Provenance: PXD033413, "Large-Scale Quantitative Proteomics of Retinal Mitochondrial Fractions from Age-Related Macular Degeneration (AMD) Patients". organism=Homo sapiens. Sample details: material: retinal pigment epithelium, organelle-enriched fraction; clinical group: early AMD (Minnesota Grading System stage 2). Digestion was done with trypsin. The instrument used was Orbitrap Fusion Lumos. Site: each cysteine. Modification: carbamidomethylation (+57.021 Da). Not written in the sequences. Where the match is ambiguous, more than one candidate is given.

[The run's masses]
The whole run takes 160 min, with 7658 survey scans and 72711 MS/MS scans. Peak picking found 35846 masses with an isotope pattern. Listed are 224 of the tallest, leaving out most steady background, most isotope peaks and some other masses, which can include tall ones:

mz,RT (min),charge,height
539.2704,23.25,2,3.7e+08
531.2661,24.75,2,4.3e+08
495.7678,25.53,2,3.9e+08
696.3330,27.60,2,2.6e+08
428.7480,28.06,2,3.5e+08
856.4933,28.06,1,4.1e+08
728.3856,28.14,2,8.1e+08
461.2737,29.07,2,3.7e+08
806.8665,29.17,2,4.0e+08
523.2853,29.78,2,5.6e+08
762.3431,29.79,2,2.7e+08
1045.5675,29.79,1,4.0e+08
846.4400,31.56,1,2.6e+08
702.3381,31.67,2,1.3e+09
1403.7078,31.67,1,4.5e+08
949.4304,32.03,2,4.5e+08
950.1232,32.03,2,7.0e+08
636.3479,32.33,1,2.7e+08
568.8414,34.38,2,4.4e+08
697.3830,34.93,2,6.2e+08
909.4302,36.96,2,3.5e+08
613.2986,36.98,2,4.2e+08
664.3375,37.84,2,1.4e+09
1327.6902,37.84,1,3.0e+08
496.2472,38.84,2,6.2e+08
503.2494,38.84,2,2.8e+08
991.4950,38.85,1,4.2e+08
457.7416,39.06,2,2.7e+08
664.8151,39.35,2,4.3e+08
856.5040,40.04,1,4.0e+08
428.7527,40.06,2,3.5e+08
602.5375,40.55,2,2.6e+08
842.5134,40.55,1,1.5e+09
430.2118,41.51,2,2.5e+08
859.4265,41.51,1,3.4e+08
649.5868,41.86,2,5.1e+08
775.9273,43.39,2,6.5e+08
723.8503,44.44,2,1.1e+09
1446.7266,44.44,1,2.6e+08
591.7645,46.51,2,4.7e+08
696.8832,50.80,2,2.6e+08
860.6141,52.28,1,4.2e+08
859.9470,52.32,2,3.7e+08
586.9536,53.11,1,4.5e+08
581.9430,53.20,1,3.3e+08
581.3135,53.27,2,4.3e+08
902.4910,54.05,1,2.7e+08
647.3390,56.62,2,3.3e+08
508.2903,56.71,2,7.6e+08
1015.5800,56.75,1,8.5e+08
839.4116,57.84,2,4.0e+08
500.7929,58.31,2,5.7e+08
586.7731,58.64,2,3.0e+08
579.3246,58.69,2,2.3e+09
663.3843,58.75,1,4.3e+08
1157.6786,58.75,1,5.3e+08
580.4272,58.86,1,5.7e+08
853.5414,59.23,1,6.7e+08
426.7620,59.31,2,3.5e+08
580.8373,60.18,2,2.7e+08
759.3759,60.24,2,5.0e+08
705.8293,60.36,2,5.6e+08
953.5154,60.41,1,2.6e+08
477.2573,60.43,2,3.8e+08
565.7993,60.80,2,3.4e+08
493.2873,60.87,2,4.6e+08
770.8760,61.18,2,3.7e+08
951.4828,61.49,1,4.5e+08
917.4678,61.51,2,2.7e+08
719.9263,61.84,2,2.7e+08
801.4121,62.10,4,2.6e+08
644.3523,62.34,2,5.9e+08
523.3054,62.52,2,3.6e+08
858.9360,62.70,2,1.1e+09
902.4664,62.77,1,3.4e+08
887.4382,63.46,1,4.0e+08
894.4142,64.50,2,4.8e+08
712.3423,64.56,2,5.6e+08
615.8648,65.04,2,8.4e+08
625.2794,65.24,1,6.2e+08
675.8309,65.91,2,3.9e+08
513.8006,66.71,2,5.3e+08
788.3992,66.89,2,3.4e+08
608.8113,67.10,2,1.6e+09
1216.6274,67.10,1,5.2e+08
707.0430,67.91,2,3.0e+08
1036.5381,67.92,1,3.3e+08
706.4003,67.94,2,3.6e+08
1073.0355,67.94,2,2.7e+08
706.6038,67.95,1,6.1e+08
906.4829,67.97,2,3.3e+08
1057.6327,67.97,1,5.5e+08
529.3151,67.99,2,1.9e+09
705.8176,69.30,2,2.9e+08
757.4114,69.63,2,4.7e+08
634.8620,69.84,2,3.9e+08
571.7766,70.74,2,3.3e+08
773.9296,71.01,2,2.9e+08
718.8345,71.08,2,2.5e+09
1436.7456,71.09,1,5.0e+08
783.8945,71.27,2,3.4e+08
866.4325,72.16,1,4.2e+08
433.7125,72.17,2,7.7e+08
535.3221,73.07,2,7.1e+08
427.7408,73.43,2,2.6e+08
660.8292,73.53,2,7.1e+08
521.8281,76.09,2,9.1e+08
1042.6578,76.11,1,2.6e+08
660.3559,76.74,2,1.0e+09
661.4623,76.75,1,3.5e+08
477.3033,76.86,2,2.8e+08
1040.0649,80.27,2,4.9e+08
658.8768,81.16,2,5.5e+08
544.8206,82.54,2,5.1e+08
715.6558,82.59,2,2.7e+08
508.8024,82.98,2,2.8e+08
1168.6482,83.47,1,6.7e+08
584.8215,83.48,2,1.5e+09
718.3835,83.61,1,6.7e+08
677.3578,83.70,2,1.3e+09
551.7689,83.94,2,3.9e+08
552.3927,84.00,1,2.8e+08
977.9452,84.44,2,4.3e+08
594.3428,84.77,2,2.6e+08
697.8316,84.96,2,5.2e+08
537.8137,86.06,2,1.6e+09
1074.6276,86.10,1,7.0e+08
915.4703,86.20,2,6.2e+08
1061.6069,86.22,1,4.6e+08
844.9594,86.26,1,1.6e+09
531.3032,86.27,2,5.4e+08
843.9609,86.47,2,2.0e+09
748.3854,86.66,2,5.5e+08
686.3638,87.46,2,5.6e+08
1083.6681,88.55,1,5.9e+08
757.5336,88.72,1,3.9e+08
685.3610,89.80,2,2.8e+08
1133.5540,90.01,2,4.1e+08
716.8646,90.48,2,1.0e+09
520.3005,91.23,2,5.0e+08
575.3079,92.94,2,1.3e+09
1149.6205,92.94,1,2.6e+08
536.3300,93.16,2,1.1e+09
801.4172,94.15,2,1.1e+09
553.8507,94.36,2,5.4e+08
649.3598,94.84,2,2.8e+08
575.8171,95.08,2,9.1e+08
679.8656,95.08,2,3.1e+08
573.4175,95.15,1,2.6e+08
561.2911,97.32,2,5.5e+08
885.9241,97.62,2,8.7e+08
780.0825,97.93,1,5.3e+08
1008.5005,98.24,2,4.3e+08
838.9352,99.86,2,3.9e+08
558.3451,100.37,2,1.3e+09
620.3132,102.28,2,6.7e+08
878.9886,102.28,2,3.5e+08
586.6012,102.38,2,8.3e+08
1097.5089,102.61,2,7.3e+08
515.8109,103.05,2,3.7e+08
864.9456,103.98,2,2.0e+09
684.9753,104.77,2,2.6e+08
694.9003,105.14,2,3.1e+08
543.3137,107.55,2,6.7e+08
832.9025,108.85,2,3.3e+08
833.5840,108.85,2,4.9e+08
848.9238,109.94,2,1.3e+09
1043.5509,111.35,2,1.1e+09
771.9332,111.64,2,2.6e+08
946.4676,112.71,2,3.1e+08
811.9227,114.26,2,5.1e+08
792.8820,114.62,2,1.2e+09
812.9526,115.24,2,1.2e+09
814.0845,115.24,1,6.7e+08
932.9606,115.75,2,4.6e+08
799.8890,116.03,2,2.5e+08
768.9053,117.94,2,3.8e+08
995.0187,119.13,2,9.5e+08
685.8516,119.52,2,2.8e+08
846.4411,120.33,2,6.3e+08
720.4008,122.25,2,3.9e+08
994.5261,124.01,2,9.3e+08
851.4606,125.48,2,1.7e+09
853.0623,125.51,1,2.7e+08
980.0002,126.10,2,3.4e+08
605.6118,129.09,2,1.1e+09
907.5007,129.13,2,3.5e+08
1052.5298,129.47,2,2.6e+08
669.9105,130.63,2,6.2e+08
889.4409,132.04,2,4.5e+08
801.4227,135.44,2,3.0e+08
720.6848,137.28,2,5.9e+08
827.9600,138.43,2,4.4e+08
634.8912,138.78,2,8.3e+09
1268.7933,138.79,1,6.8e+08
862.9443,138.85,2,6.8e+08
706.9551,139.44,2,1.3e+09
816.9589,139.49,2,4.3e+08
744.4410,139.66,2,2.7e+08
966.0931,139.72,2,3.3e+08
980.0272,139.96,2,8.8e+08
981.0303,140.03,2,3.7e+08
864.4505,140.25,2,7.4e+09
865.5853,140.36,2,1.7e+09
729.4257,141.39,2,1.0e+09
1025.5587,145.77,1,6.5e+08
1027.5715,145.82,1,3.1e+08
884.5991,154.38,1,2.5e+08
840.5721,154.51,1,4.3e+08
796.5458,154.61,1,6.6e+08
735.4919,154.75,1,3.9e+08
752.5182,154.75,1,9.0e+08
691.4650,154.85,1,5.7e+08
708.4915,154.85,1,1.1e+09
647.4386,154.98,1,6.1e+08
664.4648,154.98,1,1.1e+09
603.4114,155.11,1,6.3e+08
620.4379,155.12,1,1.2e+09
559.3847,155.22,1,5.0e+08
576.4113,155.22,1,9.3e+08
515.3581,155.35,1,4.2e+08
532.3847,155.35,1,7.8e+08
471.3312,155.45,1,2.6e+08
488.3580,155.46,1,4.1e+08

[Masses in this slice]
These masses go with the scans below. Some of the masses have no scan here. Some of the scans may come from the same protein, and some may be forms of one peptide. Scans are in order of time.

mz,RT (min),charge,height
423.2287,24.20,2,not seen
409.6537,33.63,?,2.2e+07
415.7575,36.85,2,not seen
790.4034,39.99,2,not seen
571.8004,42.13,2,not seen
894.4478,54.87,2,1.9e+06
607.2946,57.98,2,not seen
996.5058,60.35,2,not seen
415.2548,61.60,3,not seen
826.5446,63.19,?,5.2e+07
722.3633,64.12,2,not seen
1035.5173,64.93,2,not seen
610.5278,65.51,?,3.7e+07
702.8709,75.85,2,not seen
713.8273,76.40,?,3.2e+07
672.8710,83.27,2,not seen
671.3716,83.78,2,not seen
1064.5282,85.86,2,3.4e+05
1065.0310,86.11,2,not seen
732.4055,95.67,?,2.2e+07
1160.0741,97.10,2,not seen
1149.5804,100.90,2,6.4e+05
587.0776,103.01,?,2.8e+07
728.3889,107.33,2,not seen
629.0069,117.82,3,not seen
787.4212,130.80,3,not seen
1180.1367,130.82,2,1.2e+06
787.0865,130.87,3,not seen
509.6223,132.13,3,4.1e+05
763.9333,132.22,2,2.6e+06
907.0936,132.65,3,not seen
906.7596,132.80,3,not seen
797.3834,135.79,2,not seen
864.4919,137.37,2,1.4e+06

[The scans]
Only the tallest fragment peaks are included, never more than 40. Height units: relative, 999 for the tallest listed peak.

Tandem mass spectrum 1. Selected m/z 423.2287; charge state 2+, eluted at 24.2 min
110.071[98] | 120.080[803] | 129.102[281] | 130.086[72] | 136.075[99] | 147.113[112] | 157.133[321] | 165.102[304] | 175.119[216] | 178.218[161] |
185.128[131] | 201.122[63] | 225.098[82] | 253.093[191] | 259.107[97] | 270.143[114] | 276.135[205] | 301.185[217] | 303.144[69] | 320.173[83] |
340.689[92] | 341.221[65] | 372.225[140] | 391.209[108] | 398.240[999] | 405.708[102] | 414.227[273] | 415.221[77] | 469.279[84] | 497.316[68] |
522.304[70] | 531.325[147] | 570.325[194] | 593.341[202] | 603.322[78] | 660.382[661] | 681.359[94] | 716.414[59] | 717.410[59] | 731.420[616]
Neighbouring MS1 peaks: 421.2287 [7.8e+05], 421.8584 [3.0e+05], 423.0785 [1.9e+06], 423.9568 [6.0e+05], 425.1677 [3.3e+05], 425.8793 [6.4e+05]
Leading candidate: FQTAPPGK
Posterior probability: 0.99
Next best: none
Protein: Mitochondrial carnitine/acylcarnitine carrier protein (SLC25A20, O43772)
Fragment assignments: 398.240 y4, 120.080 F immonium, 129.102 y1-H2O, 414.227 p-H2O(2+), 301.185 y3, 276.135 b2, 570.325 y6, 270.143 int(TAP), 147.113 y1, 259.107 b2-NH3, 681.359 y7-NH3, 340.689 y7-H2O(2+), 469.279 y5, 130.086 y1-NH3
Probably co-isolated: LAYRPPK (2+), giving 185.128 b2, 341.221 y3, 497.316 y4, 660.382 y5, 731.420 y6

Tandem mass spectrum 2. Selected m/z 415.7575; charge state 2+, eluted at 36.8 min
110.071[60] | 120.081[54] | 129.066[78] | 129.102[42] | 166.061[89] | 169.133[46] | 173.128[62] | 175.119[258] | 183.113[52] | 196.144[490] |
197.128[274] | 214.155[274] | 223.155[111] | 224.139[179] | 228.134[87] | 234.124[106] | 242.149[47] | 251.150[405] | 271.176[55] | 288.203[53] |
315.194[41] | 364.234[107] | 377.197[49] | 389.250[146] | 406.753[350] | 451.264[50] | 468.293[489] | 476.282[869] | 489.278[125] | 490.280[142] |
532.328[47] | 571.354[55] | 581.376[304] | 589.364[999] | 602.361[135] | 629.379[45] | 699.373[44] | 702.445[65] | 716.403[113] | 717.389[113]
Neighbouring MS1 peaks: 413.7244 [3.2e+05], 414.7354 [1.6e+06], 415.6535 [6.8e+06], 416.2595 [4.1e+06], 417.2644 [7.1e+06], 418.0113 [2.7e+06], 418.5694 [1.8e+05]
Leading candidate: QIISTIR
Posterior probability: 0.99
Next best: none
Protein: Squalene synthase (FDFT1, P37268)
Fragment assignments: 589.364 y5, 476.282 y4, 406.753 p-H2O(2+), 214.155 a2, 175.119 y1, 224.139 b2-H2O, 389.250 y3, 702.445 y6, 271.176 y2-NH3, 571.354 y5-H2O, 288.203 y2, 242.149 b2

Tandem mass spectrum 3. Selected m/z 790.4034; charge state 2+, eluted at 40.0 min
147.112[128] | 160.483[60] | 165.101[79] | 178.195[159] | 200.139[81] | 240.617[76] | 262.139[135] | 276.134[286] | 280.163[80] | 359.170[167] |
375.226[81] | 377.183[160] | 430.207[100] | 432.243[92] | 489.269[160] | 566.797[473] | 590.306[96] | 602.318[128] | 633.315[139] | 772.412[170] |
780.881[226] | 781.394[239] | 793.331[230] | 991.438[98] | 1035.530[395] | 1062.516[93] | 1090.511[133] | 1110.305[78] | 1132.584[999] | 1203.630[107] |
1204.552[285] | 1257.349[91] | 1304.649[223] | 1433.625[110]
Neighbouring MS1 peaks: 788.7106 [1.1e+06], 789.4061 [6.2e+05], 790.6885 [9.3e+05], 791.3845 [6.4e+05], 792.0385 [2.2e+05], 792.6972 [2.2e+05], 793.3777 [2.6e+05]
Against scan 1, the neutral mass is about 734.35 Da heavier. The peaks in common include that scan's b2. Shifted by that mass: scan 1's y3 to 1035.530 (y9 here), y4 to 1132.584 (y10 here), y5 to 1203.630 (y11 here), y6 to 1304.649 (y12 here).
Leading candidate: FQTAPPGKYPNGFR
Posterior probability: 0.90
Next best: none
Protein: Mitochondrial carnitine/acylcarnitine carrier protein (SLC25A20, O43772)
Fragment assignments: 1132.584 y10, 566.797 y10(2+), 1035.530 y9, 276.134 b2, 781.394 p-H2O(2+), 1304.649 y12, 359.170 b3-H2O, 377.183 b3, 602.318 y11(2+), 1203.630 y11, 430.207 b4-H2O, 590.306 y5

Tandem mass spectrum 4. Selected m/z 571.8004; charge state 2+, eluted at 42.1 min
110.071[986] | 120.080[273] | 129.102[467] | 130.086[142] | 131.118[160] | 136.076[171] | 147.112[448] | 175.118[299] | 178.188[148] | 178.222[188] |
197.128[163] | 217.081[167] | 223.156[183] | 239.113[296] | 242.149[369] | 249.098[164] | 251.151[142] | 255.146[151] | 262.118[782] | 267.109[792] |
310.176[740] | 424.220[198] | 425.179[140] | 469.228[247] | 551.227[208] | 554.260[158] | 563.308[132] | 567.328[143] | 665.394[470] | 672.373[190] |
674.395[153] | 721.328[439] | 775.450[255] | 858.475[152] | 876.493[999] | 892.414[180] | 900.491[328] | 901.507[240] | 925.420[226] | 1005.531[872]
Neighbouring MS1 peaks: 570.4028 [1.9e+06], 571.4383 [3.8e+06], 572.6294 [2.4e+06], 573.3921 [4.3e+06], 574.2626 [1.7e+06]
Leading candidate: HETTWTVLR
Posterior probability: 0.99
Next best: none
Protein: Mitochondrial Rho GTPase 1 (RHOT1, Q8IXI2)
Fragment assignments: 876.493 y7, 110.071 H immonium, 1005.531 y8, 267.109 b2, 175.118 y1, 239.113 a2, 775.450 y6, 249.098 b2-H2O, 674.395 y5, 858.475 y7-H2O

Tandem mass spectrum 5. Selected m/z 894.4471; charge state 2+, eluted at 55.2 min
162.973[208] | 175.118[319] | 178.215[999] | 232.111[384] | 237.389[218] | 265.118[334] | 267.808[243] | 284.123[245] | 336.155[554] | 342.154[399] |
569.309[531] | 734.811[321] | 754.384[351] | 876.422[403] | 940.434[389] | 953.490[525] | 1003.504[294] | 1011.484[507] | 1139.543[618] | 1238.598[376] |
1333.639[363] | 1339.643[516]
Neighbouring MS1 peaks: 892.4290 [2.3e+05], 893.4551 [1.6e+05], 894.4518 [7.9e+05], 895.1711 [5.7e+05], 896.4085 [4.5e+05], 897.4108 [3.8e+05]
Leading candidate: TYALTVQAADNAPPAER
Posterior probability: 0.99
Next best: none
Protein: Protocadherin-15 (PCDH15, Q96QU1)
Fragment assignments: 1139.543 y11, 336.155 b3, 569.309 y5, 1011.484 y10, 1238.598 y12, 754.384 y7, 265.118 b2, 175.118 y1

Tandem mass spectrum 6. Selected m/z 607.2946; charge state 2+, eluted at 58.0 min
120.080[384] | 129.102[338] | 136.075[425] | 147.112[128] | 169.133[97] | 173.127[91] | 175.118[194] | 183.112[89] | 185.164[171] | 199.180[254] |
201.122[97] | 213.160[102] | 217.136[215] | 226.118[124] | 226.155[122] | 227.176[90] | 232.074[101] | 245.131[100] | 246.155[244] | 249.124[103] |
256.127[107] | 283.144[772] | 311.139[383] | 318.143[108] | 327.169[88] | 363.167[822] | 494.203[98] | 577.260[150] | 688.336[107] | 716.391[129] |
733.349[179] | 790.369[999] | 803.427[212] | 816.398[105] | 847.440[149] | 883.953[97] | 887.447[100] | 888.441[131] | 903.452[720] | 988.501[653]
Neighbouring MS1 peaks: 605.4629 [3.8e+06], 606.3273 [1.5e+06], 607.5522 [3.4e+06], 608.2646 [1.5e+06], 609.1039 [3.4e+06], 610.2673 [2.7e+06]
Leading candidate: FYIGGVSEDAR
Posterior probability: 0.99
Next best: none
Protein: Protocadherin-15 (PCDH15, Q96QU1)
Fragment assignments: 790.369 y8, 283.144 a2, 903.452 y9, 136.075 Y immonium, 120.080 F immonium, 311.139 b2, 246.155 y2, 175.118 y1, 733.349 y7, 577.260 y5

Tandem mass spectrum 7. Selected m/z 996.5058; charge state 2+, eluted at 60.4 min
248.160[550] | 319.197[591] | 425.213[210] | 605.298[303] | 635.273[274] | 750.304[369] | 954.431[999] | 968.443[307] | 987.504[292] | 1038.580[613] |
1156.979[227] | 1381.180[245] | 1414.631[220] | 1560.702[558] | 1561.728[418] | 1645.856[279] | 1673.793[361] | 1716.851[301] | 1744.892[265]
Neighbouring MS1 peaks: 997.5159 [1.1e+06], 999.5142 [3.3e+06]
Leading candidate: FTQEEYRPPPVSELATK
Posterior probability: 0.90
Next best: none
Protein: Protocadherin-15 (PCDH15, Q96QU1)
Fragment assignments: 954.431 b7, 1038.580 y10, 319.197 y3, 248.160 y2, 987.504 p-H2O(2+)

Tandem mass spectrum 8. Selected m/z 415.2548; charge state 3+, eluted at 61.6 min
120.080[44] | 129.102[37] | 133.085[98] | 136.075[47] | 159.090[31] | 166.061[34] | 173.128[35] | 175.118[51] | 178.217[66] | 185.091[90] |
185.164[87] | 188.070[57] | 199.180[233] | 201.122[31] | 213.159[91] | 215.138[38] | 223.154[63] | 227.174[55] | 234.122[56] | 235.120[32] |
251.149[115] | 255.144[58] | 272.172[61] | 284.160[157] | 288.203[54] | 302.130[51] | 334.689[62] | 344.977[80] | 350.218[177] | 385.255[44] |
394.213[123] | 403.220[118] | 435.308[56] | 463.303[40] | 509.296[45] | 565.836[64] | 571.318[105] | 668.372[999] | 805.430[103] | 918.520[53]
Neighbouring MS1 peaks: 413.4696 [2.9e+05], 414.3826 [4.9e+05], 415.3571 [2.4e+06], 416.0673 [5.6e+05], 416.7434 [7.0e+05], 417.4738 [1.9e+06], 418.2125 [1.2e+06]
Leading candidate: ILVLHPGEIPR
Posterior probability: 0.99
Next best: none
Protein: Protocadherin-15 (PCDH15, Q96QU1)
Fragment assignments: 668.372 y6, 199.180 a2, 350.218 int(VLH), 394.213 y7-H2O(2+), 403.220 y7(2+), 251.149 int(LH), 571.318 y5, 805.430 y7, 213.159 int(LV), 185.164 int(LV-CO), 565.836 y10(2+), 223.154 int(LH-CO), 334.689 y6(2+), 272.172 y2, 255.144 y2-NH3, 227.174 b2, 918.520 y8, 175.118 y1, 509.296 y9(2+), 385.255 y3, 463.303 int(LVLH), 235.120 int(HP)

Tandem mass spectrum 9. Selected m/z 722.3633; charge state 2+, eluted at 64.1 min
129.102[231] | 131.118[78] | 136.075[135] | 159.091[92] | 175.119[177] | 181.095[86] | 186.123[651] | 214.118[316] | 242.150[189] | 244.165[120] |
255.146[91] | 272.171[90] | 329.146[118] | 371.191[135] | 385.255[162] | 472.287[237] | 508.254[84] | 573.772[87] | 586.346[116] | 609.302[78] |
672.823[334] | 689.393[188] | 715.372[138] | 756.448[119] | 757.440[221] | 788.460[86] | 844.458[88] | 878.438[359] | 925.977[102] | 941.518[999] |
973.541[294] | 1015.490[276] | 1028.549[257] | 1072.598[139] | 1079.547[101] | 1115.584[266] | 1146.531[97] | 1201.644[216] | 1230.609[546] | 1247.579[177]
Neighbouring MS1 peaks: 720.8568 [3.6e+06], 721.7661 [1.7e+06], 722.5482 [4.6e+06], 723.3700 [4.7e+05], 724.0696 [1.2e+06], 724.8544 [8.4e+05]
Leading candidate: NVDSSPSPFQPLR
Posterior probability: 0.98
Next best: none
Protein: Toll-like receptor 3 (TLR3, O15455)
Fragment assignments: 941.518 y8, 186.123 a2, 1230.609 y11, 214.118 b2, 1115.584 y10, 1028.549 y9, 757.440 y6, 175.119 y1, 385.255 y3, 329.146 b3, 844.458 y7

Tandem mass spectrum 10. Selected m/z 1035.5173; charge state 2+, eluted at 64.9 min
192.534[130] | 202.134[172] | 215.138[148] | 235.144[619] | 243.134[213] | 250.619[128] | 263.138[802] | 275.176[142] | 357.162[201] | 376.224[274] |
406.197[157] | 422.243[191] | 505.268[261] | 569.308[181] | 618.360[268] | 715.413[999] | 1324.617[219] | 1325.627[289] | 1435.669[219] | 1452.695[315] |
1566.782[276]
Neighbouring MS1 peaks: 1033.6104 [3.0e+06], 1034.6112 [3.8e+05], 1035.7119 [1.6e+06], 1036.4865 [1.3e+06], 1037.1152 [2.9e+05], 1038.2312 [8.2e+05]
Leading candidate: VYIEIQDENNHPPVFQK
Posterior probability: 0.99
Next best: none
Protein: Protocadherin-15 (PCDH15, Q96QU1)
Fragment assignments: 715.413 y6, 263.138 b2, 235.144 a2, 1452.695 b12, 1325.627 y11 isotope, 376.224 b3, 618.360 b5, 505.268 b4, 1324.617 y11, 1435.669 b12-NH3, 243.134 int(IE), 422.243 y3, 569.308 int(PPVFQ), 406.197 int(YIE), 215.138 int(IE-CO), 275.176 y2

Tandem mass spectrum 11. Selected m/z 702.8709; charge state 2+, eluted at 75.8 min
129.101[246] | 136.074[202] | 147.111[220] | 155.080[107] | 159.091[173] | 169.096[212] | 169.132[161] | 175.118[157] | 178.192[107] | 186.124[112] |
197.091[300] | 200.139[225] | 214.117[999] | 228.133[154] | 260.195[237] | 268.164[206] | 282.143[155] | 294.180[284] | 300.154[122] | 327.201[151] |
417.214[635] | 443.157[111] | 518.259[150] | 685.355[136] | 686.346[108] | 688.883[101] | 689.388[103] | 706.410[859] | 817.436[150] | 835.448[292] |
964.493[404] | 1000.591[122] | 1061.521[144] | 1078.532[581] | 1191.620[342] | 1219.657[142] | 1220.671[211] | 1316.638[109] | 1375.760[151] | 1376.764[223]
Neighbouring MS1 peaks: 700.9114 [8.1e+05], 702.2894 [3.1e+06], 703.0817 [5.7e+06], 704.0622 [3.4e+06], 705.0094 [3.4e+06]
Leading candidate: VNLNEEPTTIFK
Posterior probability: 0.99
Next best: none
Protein: Protocadherin-15 (PCDH15, Q96QU1)
Fragment assignments: 214.117 b2, 706.410 y6, 1078.532 y9, 964.493 y8, 1191.620 y10, 197.091 b2-NH3, 835.448 y7, 294.180 y2, 129.101 y1-H2O, 200.139 int(NL-CO), 147.111 y1, 282.143 int(PTT-H2O), 228.133 int(NL), 327.201 b3, 817.436 y7-H2O, 300.154 int(PTT), 186.124 a2, 689.388 y6-NH3

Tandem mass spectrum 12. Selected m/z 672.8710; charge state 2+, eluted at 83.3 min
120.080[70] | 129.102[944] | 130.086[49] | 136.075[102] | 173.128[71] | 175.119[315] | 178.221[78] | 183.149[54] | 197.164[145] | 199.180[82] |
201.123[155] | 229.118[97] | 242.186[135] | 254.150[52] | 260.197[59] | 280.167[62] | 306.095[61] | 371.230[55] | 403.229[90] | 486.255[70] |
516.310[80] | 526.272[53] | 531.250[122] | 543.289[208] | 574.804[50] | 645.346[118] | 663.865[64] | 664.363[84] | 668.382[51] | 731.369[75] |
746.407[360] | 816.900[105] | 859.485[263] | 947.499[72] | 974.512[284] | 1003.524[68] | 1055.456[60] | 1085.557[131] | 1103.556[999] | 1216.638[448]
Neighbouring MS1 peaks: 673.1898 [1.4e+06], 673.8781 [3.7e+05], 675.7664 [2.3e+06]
Leading candidate: KIEDLTEILDR
Posterior probability: 0.99
Next best: none
Protein: Protocadherin-15 (PCDH15, Q96QU1)
Fragment assignments: 1103.556 y9, 1216.638 y10, 746.407 y6, 175.119 y1, 974.512 y8, 859.485 y7, 201.123 int(DL-CO), 242.186 b2, 229.118 int(DL), 403.229 y3, 664.363 p-NH3(2+), 516.310 y4, 486.255 b4, 663.865 p-H2O(2+), 371.230 b3

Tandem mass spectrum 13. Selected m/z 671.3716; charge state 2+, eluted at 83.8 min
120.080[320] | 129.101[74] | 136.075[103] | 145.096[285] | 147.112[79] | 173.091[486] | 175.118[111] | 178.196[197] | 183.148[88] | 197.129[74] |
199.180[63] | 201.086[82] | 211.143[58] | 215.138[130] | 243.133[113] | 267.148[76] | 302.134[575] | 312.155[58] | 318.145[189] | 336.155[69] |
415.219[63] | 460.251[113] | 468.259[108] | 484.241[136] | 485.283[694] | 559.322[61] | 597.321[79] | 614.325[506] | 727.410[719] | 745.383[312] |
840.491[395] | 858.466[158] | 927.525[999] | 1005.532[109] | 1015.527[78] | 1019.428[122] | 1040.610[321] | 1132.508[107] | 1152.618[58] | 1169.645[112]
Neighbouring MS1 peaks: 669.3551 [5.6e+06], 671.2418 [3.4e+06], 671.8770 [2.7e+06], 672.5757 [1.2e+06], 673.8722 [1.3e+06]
Leading candidate: TAELSLLEPVNR
Posterior probability: 0.99
Next best: none
Protein: Protocadherin-15 (PCDH15, Q96QU1)
Fragment assignments: 927.525 y8, 727.410 y6, 485.283 y4, 302.134 b3, 614.325 y5, 173.091 b2, 840.491 y7, 1040.610 y9, 145.096 a2, 484.241 b5-H2O, 215.138 int(EL-CO), 243.133 int(EL), 1169.645 y10, 175.118 y1, 468.259 y4-NH3, 201.086 int(AE), 597.321 b6-H2O, 197.129 int(PV), 415.219 b4, 1152.618 y10-NH3

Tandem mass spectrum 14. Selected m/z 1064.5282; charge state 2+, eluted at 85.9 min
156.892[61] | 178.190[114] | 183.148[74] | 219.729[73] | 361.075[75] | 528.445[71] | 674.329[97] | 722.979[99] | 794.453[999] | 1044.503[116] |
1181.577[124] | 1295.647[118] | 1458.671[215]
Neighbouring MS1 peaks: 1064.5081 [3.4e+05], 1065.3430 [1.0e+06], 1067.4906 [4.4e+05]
Leading candidate: GTPITTVYAEDADPPGLPASR
Posterior probability: 0.60
Next best: none
Protein: Protocadherin-15 (PCDH15, Q96QU1), if the peptide is right
Fragment assignments: 794.453 y8, 1458.671 y14, 1295.647 y13

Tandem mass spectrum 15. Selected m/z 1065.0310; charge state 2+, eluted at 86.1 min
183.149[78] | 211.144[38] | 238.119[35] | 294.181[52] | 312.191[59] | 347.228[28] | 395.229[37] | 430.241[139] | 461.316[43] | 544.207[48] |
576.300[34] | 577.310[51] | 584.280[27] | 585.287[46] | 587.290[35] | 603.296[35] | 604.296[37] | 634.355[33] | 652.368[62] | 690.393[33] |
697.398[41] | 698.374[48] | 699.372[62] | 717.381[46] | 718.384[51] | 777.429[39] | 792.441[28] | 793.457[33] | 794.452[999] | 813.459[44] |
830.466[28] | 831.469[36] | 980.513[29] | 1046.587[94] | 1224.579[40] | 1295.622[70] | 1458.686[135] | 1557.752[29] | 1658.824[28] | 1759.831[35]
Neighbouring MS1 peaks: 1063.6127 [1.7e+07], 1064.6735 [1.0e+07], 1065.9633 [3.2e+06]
Leading candidate: GTPITTVYAEDADPPGLPASR via the M+1 peak
Posterior probability: 0.99
Next best: none
Protein: Protocadherin-15 (PCDH15, Q96QU1)
Fragment assignments: 794.452 y8, 430.241 y4, 1458.686 y14, 183.149 int(PI-CO), 1295.622 y13, 652.368 b7-H2O, 312.191 int(TPI), 294.181 int(TPI-H2O), 697.398 y7, 1224.579 y12, 777.429 y8-NH3, 211.144 int(PI), 238.119 b3-H2O, 1759.831 y17, 1557.752 y15, 980.513 y10

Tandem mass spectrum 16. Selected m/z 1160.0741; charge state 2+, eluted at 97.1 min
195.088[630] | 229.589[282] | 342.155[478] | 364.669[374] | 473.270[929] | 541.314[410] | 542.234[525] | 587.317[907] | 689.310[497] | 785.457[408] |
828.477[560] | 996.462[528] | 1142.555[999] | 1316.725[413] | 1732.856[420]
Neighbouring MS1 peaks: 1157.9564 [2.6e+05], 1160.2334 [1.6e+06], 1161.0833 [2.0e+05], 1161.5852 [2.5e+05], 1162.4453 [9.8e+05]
Leading candidate: GHFEAFGTLTDCVVVVNPQTK
Posterior probability: 0.90
Next best: none
Protein: Heterogeneous nuclear ribonucleoprotein A0 (HNRNPA0, Q13151)
Fragment assignments: 473.270 y4, 587.317 y5, 195.088 b2, 542.234 b5, 689.310 b6, 342.155 b3, 1732.856 b16, 785.457 y7

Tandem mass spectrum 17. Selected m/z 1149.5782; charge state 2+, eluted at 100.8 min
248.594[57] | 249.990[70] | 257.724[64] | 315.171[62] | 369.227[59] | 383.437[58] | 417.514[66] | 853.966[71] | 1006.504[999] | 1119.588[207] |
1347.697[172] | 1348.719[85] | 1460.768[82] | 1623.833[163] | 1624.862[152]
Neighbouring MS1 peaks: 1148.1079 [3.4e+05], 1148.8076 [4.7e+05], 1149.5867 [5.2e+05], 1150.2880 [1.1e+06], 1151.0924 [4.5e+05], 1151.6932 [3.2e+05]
Leading candidate: NSICTVYIEVLPPNNQSPPR
Posterior probability: 0.90
Next best: none
Protein: Protocadherin-15 (PCDH15, Q96QU1)
Fragment assignments: 1006.504 y9, 1119.588 y10, 1347.697 y12, 1623.833 y14, 1460.768 y13, 315.171 b3, 369.227 y3

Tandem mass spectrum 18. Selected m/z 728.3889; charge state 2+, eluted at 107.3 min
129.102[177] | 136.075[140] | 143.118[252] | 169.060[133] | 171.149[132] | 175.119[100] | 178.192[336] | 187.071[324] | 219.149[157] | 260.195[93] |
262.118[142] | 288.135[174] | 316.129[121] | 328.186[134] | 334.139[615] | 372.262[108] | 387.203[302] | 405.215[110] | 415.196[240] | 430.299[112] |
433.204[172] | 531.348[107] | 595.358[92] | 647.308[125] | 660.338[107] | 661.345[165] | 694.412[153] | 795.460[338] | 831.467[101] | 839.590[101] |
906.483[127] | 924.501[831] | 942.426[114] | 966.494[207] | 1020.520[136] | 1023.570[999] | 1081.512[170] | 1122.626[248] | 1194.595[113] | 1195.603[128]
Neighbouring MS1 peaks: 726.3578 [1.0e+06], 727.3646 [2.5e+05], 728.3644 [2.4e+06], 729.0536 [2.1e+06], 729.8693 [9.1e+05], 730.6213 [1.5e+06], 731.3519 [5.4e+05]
Leading candidate: EGFVVETYTGLIK
Posterior probability: 0.99
Next best: none
Protein: Protocadherin-15 (PCDH15, Q96QU1)
Fragment assignments: 1023.570 y9, 924.501 y8, 334.139 b3, 795.460 y7, 187.071 b2, 1122.626 y10, 415.196 b4-H2O, 129.102 y1-H2O, 433.204 b4, 694.412 y6, 136.075 Y immonium, 328.186 int(VVE), 169.060 b2-H2O, 906.483 y8-H2O, 316.129 b3-H2O, 430.299 y4, 405.215 a4, 531.348 y5, 260.195 y2

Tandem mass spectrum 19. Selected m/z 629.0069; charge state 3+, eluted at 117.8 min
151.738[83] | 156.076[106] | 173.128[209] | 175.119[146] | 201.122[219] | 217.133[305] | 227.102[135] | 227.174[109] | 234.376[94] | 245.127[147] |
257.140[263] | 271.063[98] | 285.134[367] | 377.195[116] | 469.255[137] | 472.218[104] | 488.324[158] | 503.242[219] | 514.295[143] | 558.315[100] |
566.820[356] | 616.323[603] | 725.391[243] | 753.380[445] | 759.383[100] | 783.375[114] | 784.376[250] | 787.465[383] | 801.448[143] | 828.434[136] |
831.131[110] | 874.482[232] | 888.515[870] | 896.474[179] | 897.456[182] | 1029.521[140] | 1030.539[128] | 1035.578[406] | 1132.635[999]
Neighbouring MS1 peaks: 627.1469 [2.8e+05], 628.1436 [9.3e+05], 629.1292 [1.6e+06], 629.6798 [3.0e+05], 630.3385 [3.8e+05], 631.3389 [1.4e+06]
Leading candidate: HFFALHPFTGELSLLR
Posterior probability: 0.99
Next best: none
Protein: Protocadherin-15 (PCDH15, Q96QU1)
Fragment assignments: 1132.635 y10, 888.515 y8, 616.323 b5, 753.380 b6, 1035.578 y9, 787.465 y7, 285.134 b2, 566.820 y10(2+), 217.133 int(PF-CO), 257.140 a2, 725.391 a6, 874.482 y15(2+), 503.242 b4, 201.122 int(LS), 173.128 int(LS-CO), 488.324 y4, 245.127 int(PF), 175.119 y1, 469.255 int(FALH), 377.195 b6(2+), 227.174 int(LL), 558.315 y10-NH3(2+)

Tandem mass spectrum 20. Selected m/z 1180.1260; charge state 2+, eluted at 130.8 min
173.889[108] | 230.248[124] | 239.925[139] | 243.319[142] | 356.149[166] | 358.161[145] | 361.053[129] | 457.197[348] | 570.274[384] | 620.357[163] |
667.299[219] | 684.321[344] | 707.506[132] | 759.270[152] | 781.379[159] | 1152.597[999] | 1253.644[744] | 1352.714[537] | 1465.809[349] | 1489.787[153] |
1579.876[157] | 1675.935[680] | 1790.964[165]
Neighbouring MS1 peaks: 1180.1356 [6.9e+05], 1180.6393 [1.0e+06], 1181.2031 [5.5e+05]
Leading candidate: TPEELNPIIVTPPIQAIDQDR
Posterior probability: 0.90
Next best: none
Protein: Protocadherin-15 (PCDH15, Q96QU1)
Fragment assignments: 1152.597 y10, 1253.644 y11, 1675.935 y15, 1352.714 y12, 570.274 b5, 1465.809 y13, 457.197 b4, 684.321 b6, 667.299 b6-NH3, 781.379 b7

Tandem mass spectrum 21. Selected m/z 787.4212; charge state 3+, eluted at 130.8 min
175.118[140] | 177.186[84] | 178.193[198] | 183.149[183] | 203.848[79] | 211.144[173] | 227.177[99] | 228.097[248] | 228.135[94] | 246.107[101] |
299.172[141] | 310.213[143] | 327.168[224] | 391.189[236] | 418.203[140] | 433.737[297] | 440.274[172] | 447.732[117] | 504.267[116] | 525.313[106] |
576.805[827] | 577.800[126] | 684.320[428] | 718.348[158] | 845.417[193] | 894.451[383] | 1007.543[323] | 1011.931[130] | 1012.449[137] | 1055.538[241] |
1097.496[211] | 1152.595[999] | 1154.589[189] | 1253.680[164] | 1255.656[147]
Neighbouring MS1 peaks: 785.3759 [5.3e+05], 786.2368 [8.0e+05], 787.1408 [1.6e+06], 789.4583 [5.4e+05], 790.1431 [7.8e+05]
Leading candidate: TPEELNPIIVTPPIQAIDQDR via the M+1 peak
Posterior probability: 0.85
Next best: none
Protein: Protocadherin-15 (PCDH15, Q96QU1)
Fragment assignments: 1152.595 y10, 576.805 y10(2+), 684.320 b6, 894.451 b8, 1007.543 b9, 1055.538 y9, 845.417 y7, 183.149 int(PI-CO), 211.144 int(PI), 175.118 y1, 418.203 y3, 227.177 int(II), 228.135 int(LN)

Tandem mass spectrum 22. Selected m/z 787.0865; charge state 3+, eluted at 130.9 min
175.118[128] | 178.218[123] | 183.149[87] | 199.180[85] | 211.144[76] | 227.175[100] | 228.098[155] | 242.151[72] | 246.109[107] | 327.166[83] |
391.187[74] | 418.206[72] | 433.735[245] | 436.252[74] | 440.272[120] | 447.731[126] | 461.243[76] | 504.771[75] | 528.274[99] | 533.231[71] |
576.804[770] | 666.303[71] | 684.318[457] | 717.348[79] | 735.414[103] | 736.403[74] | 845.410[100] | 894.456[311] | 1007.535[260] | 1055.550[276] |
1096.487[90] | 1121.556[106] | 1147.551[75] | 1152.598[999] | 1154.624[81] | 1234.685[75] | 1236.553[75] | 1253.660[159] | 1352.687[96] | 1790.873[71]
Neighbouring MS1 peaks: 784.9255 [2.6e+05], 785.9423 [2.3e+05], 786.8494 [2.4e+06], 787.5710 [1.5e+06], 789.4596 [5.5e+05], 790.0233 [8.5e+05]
Same neutral mass as scan 20, in a different charge state and at about the same time. Recurring here: scan 20's b6, y10 and y11.
Leading candidate: TPEELNPIIVTPPIQAIDQDR
Posterior probability: 0.99
Next best: none
Protein: Protocadherin-15 (PCDH15, Q96QU1)
Fragment assignments: 1152.598 y10, 576.804 y10(2+), 684.318 b6, 894.456 b8, 1055.550 y9, 1007.535 b9, 1253.660 y11, 175.118 y1, 227.175 int(II), 845.410 y7, 528.274 y9(2+), 183.149 int(PI-CO), 199.180 int(II-CO), 717.348 y6, 211.144 int(PI), 436.252 int(PPIQ), 418.206 y3, 242.151 int(IQ), 666.303 b6-H2O, 533.231 y4

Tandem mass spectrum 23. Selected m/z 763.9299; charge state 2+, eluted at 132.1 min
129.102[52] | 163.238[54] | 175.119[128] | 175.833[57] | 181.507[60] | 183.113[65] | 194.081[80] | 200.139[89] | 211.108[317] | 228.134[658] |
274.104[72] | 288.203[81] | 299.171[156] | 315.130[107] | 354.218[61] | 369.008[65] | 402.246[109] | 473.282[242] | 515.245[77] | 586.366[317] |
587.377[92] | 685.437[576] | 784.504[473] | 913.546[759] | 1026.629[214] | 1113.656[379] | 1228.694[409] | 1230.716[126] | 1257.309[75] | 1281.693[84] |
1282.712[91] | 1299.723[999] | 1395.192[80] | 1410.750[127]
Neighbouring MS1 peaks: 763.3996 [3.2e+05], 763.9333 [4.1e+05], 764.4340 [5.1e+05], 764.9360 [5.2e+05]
Leading candidate: VQADSLEVVLANLR
Posterior probability: 0.99
Next best: none
Protein: Protocadherin-15 (PCDH15, Q96QU1)
Fragment assignments: 1299.723 y12, 913.546 y8, 228.134 b2, 685.437 y6, 784.504 y7, 1228.694 y11, 1113.656 y10, 211.108 b2-NH3, 586.366 y5, 473.282 y4, 1026.629 y9, 299.171 b3, 175.119 y1, 1410.750 y13-NH3, 402.246 y3, 315.130 int(QAD), 200.139 a2, 288.203 y2, 274.104 int(ADS)

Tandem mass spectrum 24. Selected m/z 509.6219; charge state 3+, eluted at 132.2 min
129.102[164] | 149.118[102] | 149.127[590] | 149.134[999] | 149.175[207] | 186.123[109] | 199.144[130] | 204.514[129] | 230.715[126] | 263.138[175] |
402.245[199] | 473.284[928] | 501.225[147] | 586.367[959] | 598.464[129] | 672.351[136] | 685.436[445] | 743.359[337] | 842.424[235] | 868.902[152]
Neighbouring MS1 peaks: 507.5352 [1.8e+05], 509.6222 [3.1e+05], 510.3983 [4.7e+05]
The same neutral mass as scan 23, in a different charge state and at about the same time. Recurring here: scan 23's y3, y4, y5 and y6.
Leading candidate: VQADSLEVVLANLR
Posterior probability: 0.90
Next best: none
Protein: Protocadherin-15 (PCDH15, Q96QU1)
Fragment assignments: 586.367 y5, 473.284 y4, 685.436 y6, 743.359 b7, 842.424 b8, 402.245 y3, 501.225 b5, 199.144 int(VV)

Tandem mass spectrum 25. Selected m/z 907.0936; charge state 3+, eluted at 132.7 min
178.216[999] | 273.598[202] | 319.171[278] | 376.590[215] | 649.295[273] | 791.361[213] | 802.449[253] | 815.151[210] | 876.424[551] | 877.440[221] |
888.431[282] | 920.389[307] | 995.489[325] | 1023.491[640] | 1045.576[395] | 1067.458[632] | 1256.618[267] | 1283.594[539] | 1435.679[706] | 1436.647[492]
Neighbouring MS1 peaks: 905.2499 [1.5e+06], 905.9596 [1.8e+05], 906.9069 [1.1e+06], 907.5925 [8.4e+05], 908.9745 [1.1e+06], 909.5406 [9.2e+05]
Leading candidate: YRVDDVQFPYPASIFEVEEDSGR via the M+1 peak
Posterior probability: 0.90
Next best: none
Protein: Protocadherin-15 (PCDH15, Q96QU1)
Fragment assignments: 1435.679 y13, 1023.491 b8, 1067.458 y9, 876.424 b7, 1283.594 b10, 920.389 y8, 319.171 y3, 649.295 b5, 791.361 y7

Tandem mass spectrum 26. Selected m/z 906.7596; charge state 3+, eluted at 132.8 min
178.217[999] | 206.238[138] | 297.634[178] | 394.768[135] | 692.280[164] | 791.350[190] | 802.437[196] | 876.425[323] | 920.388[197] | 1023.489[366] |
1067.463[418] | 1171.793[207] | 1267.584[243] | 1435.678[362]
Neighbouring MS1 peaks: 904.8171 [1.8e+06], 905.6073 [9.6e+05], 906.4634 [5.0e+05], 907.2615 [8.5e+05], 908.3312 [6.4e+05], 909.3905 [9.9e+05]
Leading candidate: YRVDDVQFPYPASIFEVEEDSGR
Posterior probability: 0.90
Next best: none
Protein: Protocadherin-15 (PCDH15, Q96QU1)
Fragment assignments: 1067.463 y9, 1023.489 b8, 1435.678 y13, 876.425 b7, 1267.584 y11, 920.388 y8, 791.350 y7, 692.280 y6

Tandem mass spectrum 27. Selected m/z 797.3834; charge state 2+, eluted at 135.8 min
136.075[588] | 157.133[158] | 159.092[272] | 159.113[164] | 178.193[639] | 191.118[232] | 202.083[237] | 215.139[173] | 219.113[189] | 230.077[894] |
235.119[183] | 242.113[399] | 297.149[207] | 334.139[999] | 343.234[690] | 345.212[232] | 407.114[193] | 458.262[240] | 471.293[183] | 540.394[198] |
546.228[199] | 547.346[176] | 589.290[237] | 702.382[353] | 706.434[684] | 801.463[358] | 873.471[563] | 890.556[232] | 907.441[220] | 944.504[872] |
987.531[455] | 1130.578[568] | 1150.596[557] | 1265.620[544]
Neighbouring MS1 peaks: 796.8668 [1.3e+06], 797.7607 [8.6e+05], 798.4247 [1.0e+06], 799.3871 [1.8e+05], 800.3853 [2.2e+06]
Leading candidate: DNVDYWVLMDPVK
Posterior probability: 0.99
Next best: none
Protein: Protocadherin-15 (PCDH15, Q96QU1)
Fragment assignments: 230.077 b2, 343.234 y3, 136.075 Y immonium, 1150.596 y9, 1265.620 y10, 987.531 y8, 801.463 y7, 702.382 y6, 159.092 W immonium, 458.262 y4, 202.083 a2
Probably co-isolated: AFDMWAGDVNDLLK (2+), giving 219.113 b2, 334.139 b3, 873.471 y8, 944.504 y9, 1130.578 y10

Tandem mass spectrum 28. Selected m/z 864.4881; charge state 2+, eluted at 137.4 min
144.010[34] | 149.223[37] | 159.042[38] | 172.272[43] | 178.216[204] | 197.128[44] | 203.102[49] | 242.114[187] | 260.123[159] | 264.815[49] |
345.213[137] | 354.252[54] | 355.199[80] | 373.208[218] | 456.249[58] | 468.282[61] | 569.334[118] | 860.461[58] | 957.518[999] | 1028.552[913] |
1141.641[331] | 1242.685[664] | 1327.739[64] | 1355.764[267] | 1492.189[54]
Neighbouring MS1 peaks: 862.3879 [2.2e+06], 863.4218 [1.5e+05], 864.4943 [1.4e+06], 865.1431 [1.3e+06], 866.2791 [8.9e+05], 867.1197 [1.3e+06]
Leading candidate: TTGLITIAPGVEMIVGR
Posterior probability: 0.99
Next best: none
Protein: Protocadherin-15 (PCDH15, Q96QU1)
Fragment assignments: 957.518 y9, 1028.552 y10, 1242.685 y12, 1141.641 y11, 1355.764 y13, 373.208 b4, 242.114 b3-H2O, 260.123 b3, 345.213 a4, 569.334 b6-H2O, 355.199 b4-H2O, 468.282 b5-H2O, 860.461 y8, 203.102 b2

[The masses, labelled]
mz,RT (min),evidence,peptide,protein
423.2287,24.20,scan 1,FQTAPPGK,SLC25A20
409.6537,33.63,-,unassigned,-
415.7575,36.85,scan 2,QIISTIR,FDFT1
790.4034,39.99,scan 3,FQTAPPGKYPNGFR,SLC25A20
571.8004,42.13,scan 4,HETTWTVLR,RHOT1
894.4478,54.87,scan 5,TYALTVQAADNAPPAER,PCDH15
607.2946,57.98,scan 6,FYIGGVSEDAR,PCDH15
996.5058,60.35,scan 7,FTQEEYRPPPVSELATK,PCDH15
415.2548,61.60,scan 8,ILVLHPGEIPR,PCDH15
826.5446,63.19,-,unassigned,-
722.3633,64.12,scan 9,NVDSSPSPFQPLR,TLR3
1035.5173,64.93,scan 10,VYIEIQDENNHPPVFQK,PCDH15
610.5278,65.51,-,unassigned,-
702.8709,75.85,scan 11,VNLNEEPTTIFK,PCDH15
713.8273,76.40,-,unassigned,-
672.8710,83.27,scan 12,KIEDLTEILDR,PCDH15
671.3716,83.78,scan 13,TAELSLLEPVNR,PCDH15
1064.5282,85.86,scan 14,GTPITTVYAEDADPPGLPASR (uncertain),"PCDH15, if the peptide is right"
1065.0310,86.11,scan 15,GTPITTVYAEDADPPGLPASR via the M+1 peak,PCDH15
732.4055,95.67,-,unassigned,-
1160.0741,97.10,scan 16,GHFEAFGTLTDCVVVVNPQTK,HNRNPA0
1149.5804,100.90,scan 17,NSICTVYIEVLPPNNQSPPR,PCDH15
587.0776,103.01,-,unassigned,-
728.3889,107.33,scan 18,EGFVVETYTGLIK,PCDH15
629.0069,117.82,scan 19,HFFALHPFTGELSLLR,PCDH15
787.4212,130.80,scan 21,TPEELNPIIVTPPIQAIDQDR via the M+1 peak,PCDH15
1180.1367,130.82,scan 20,TPEELNPIIVTPPIQAIDQDR,PCDH15
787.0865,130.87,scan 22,TPEELNPIIVTPPIQAIDQDR,PCDH15
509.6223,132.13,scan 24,VQADSLEVVLANLR,PCDH15
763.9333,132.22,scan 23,VQADSLEVVLANLR,PCDH15
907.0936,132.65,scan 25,YRVDDVQFPYPASIFEVEEDSGR via the M+1 peak,PCDH15
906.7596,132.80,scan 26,YRVDDVQFPYPASIFEVEEDSGR,PCDH15
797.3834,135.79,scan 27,DNVDYWVLMDPVK,PCDH15
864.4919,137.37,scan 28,TTGLITIAPGVEMIVGR,PCDH15

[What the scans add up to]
- Scans 1 and 3: 2 peptides of Mitochondrial carnitine/acylcarnitine carrier protein (SLC25A20, O43772). These scans cover residues 237-250 of its 301 residues.
- Scans 5, 6, 7, 8, 10, 11, 12, 13, 15, 17, 18, 19, 20, 21, 22, 23, 24, 25, 26, 27 and 28: 17 peptides of Protocadherin-15 (PCDH15, Q96QU1). These scans cover residues 79-91, 291-311, 344-355, 561-594, 596-615, 863-878, 942-962, 965-987, 992-1003, 1024-1051, 1107-1120, 1130-1146, 1148-1158, 1193-1205 and 1263-1273 of its 1955 residues. Scan 14 may belong here too.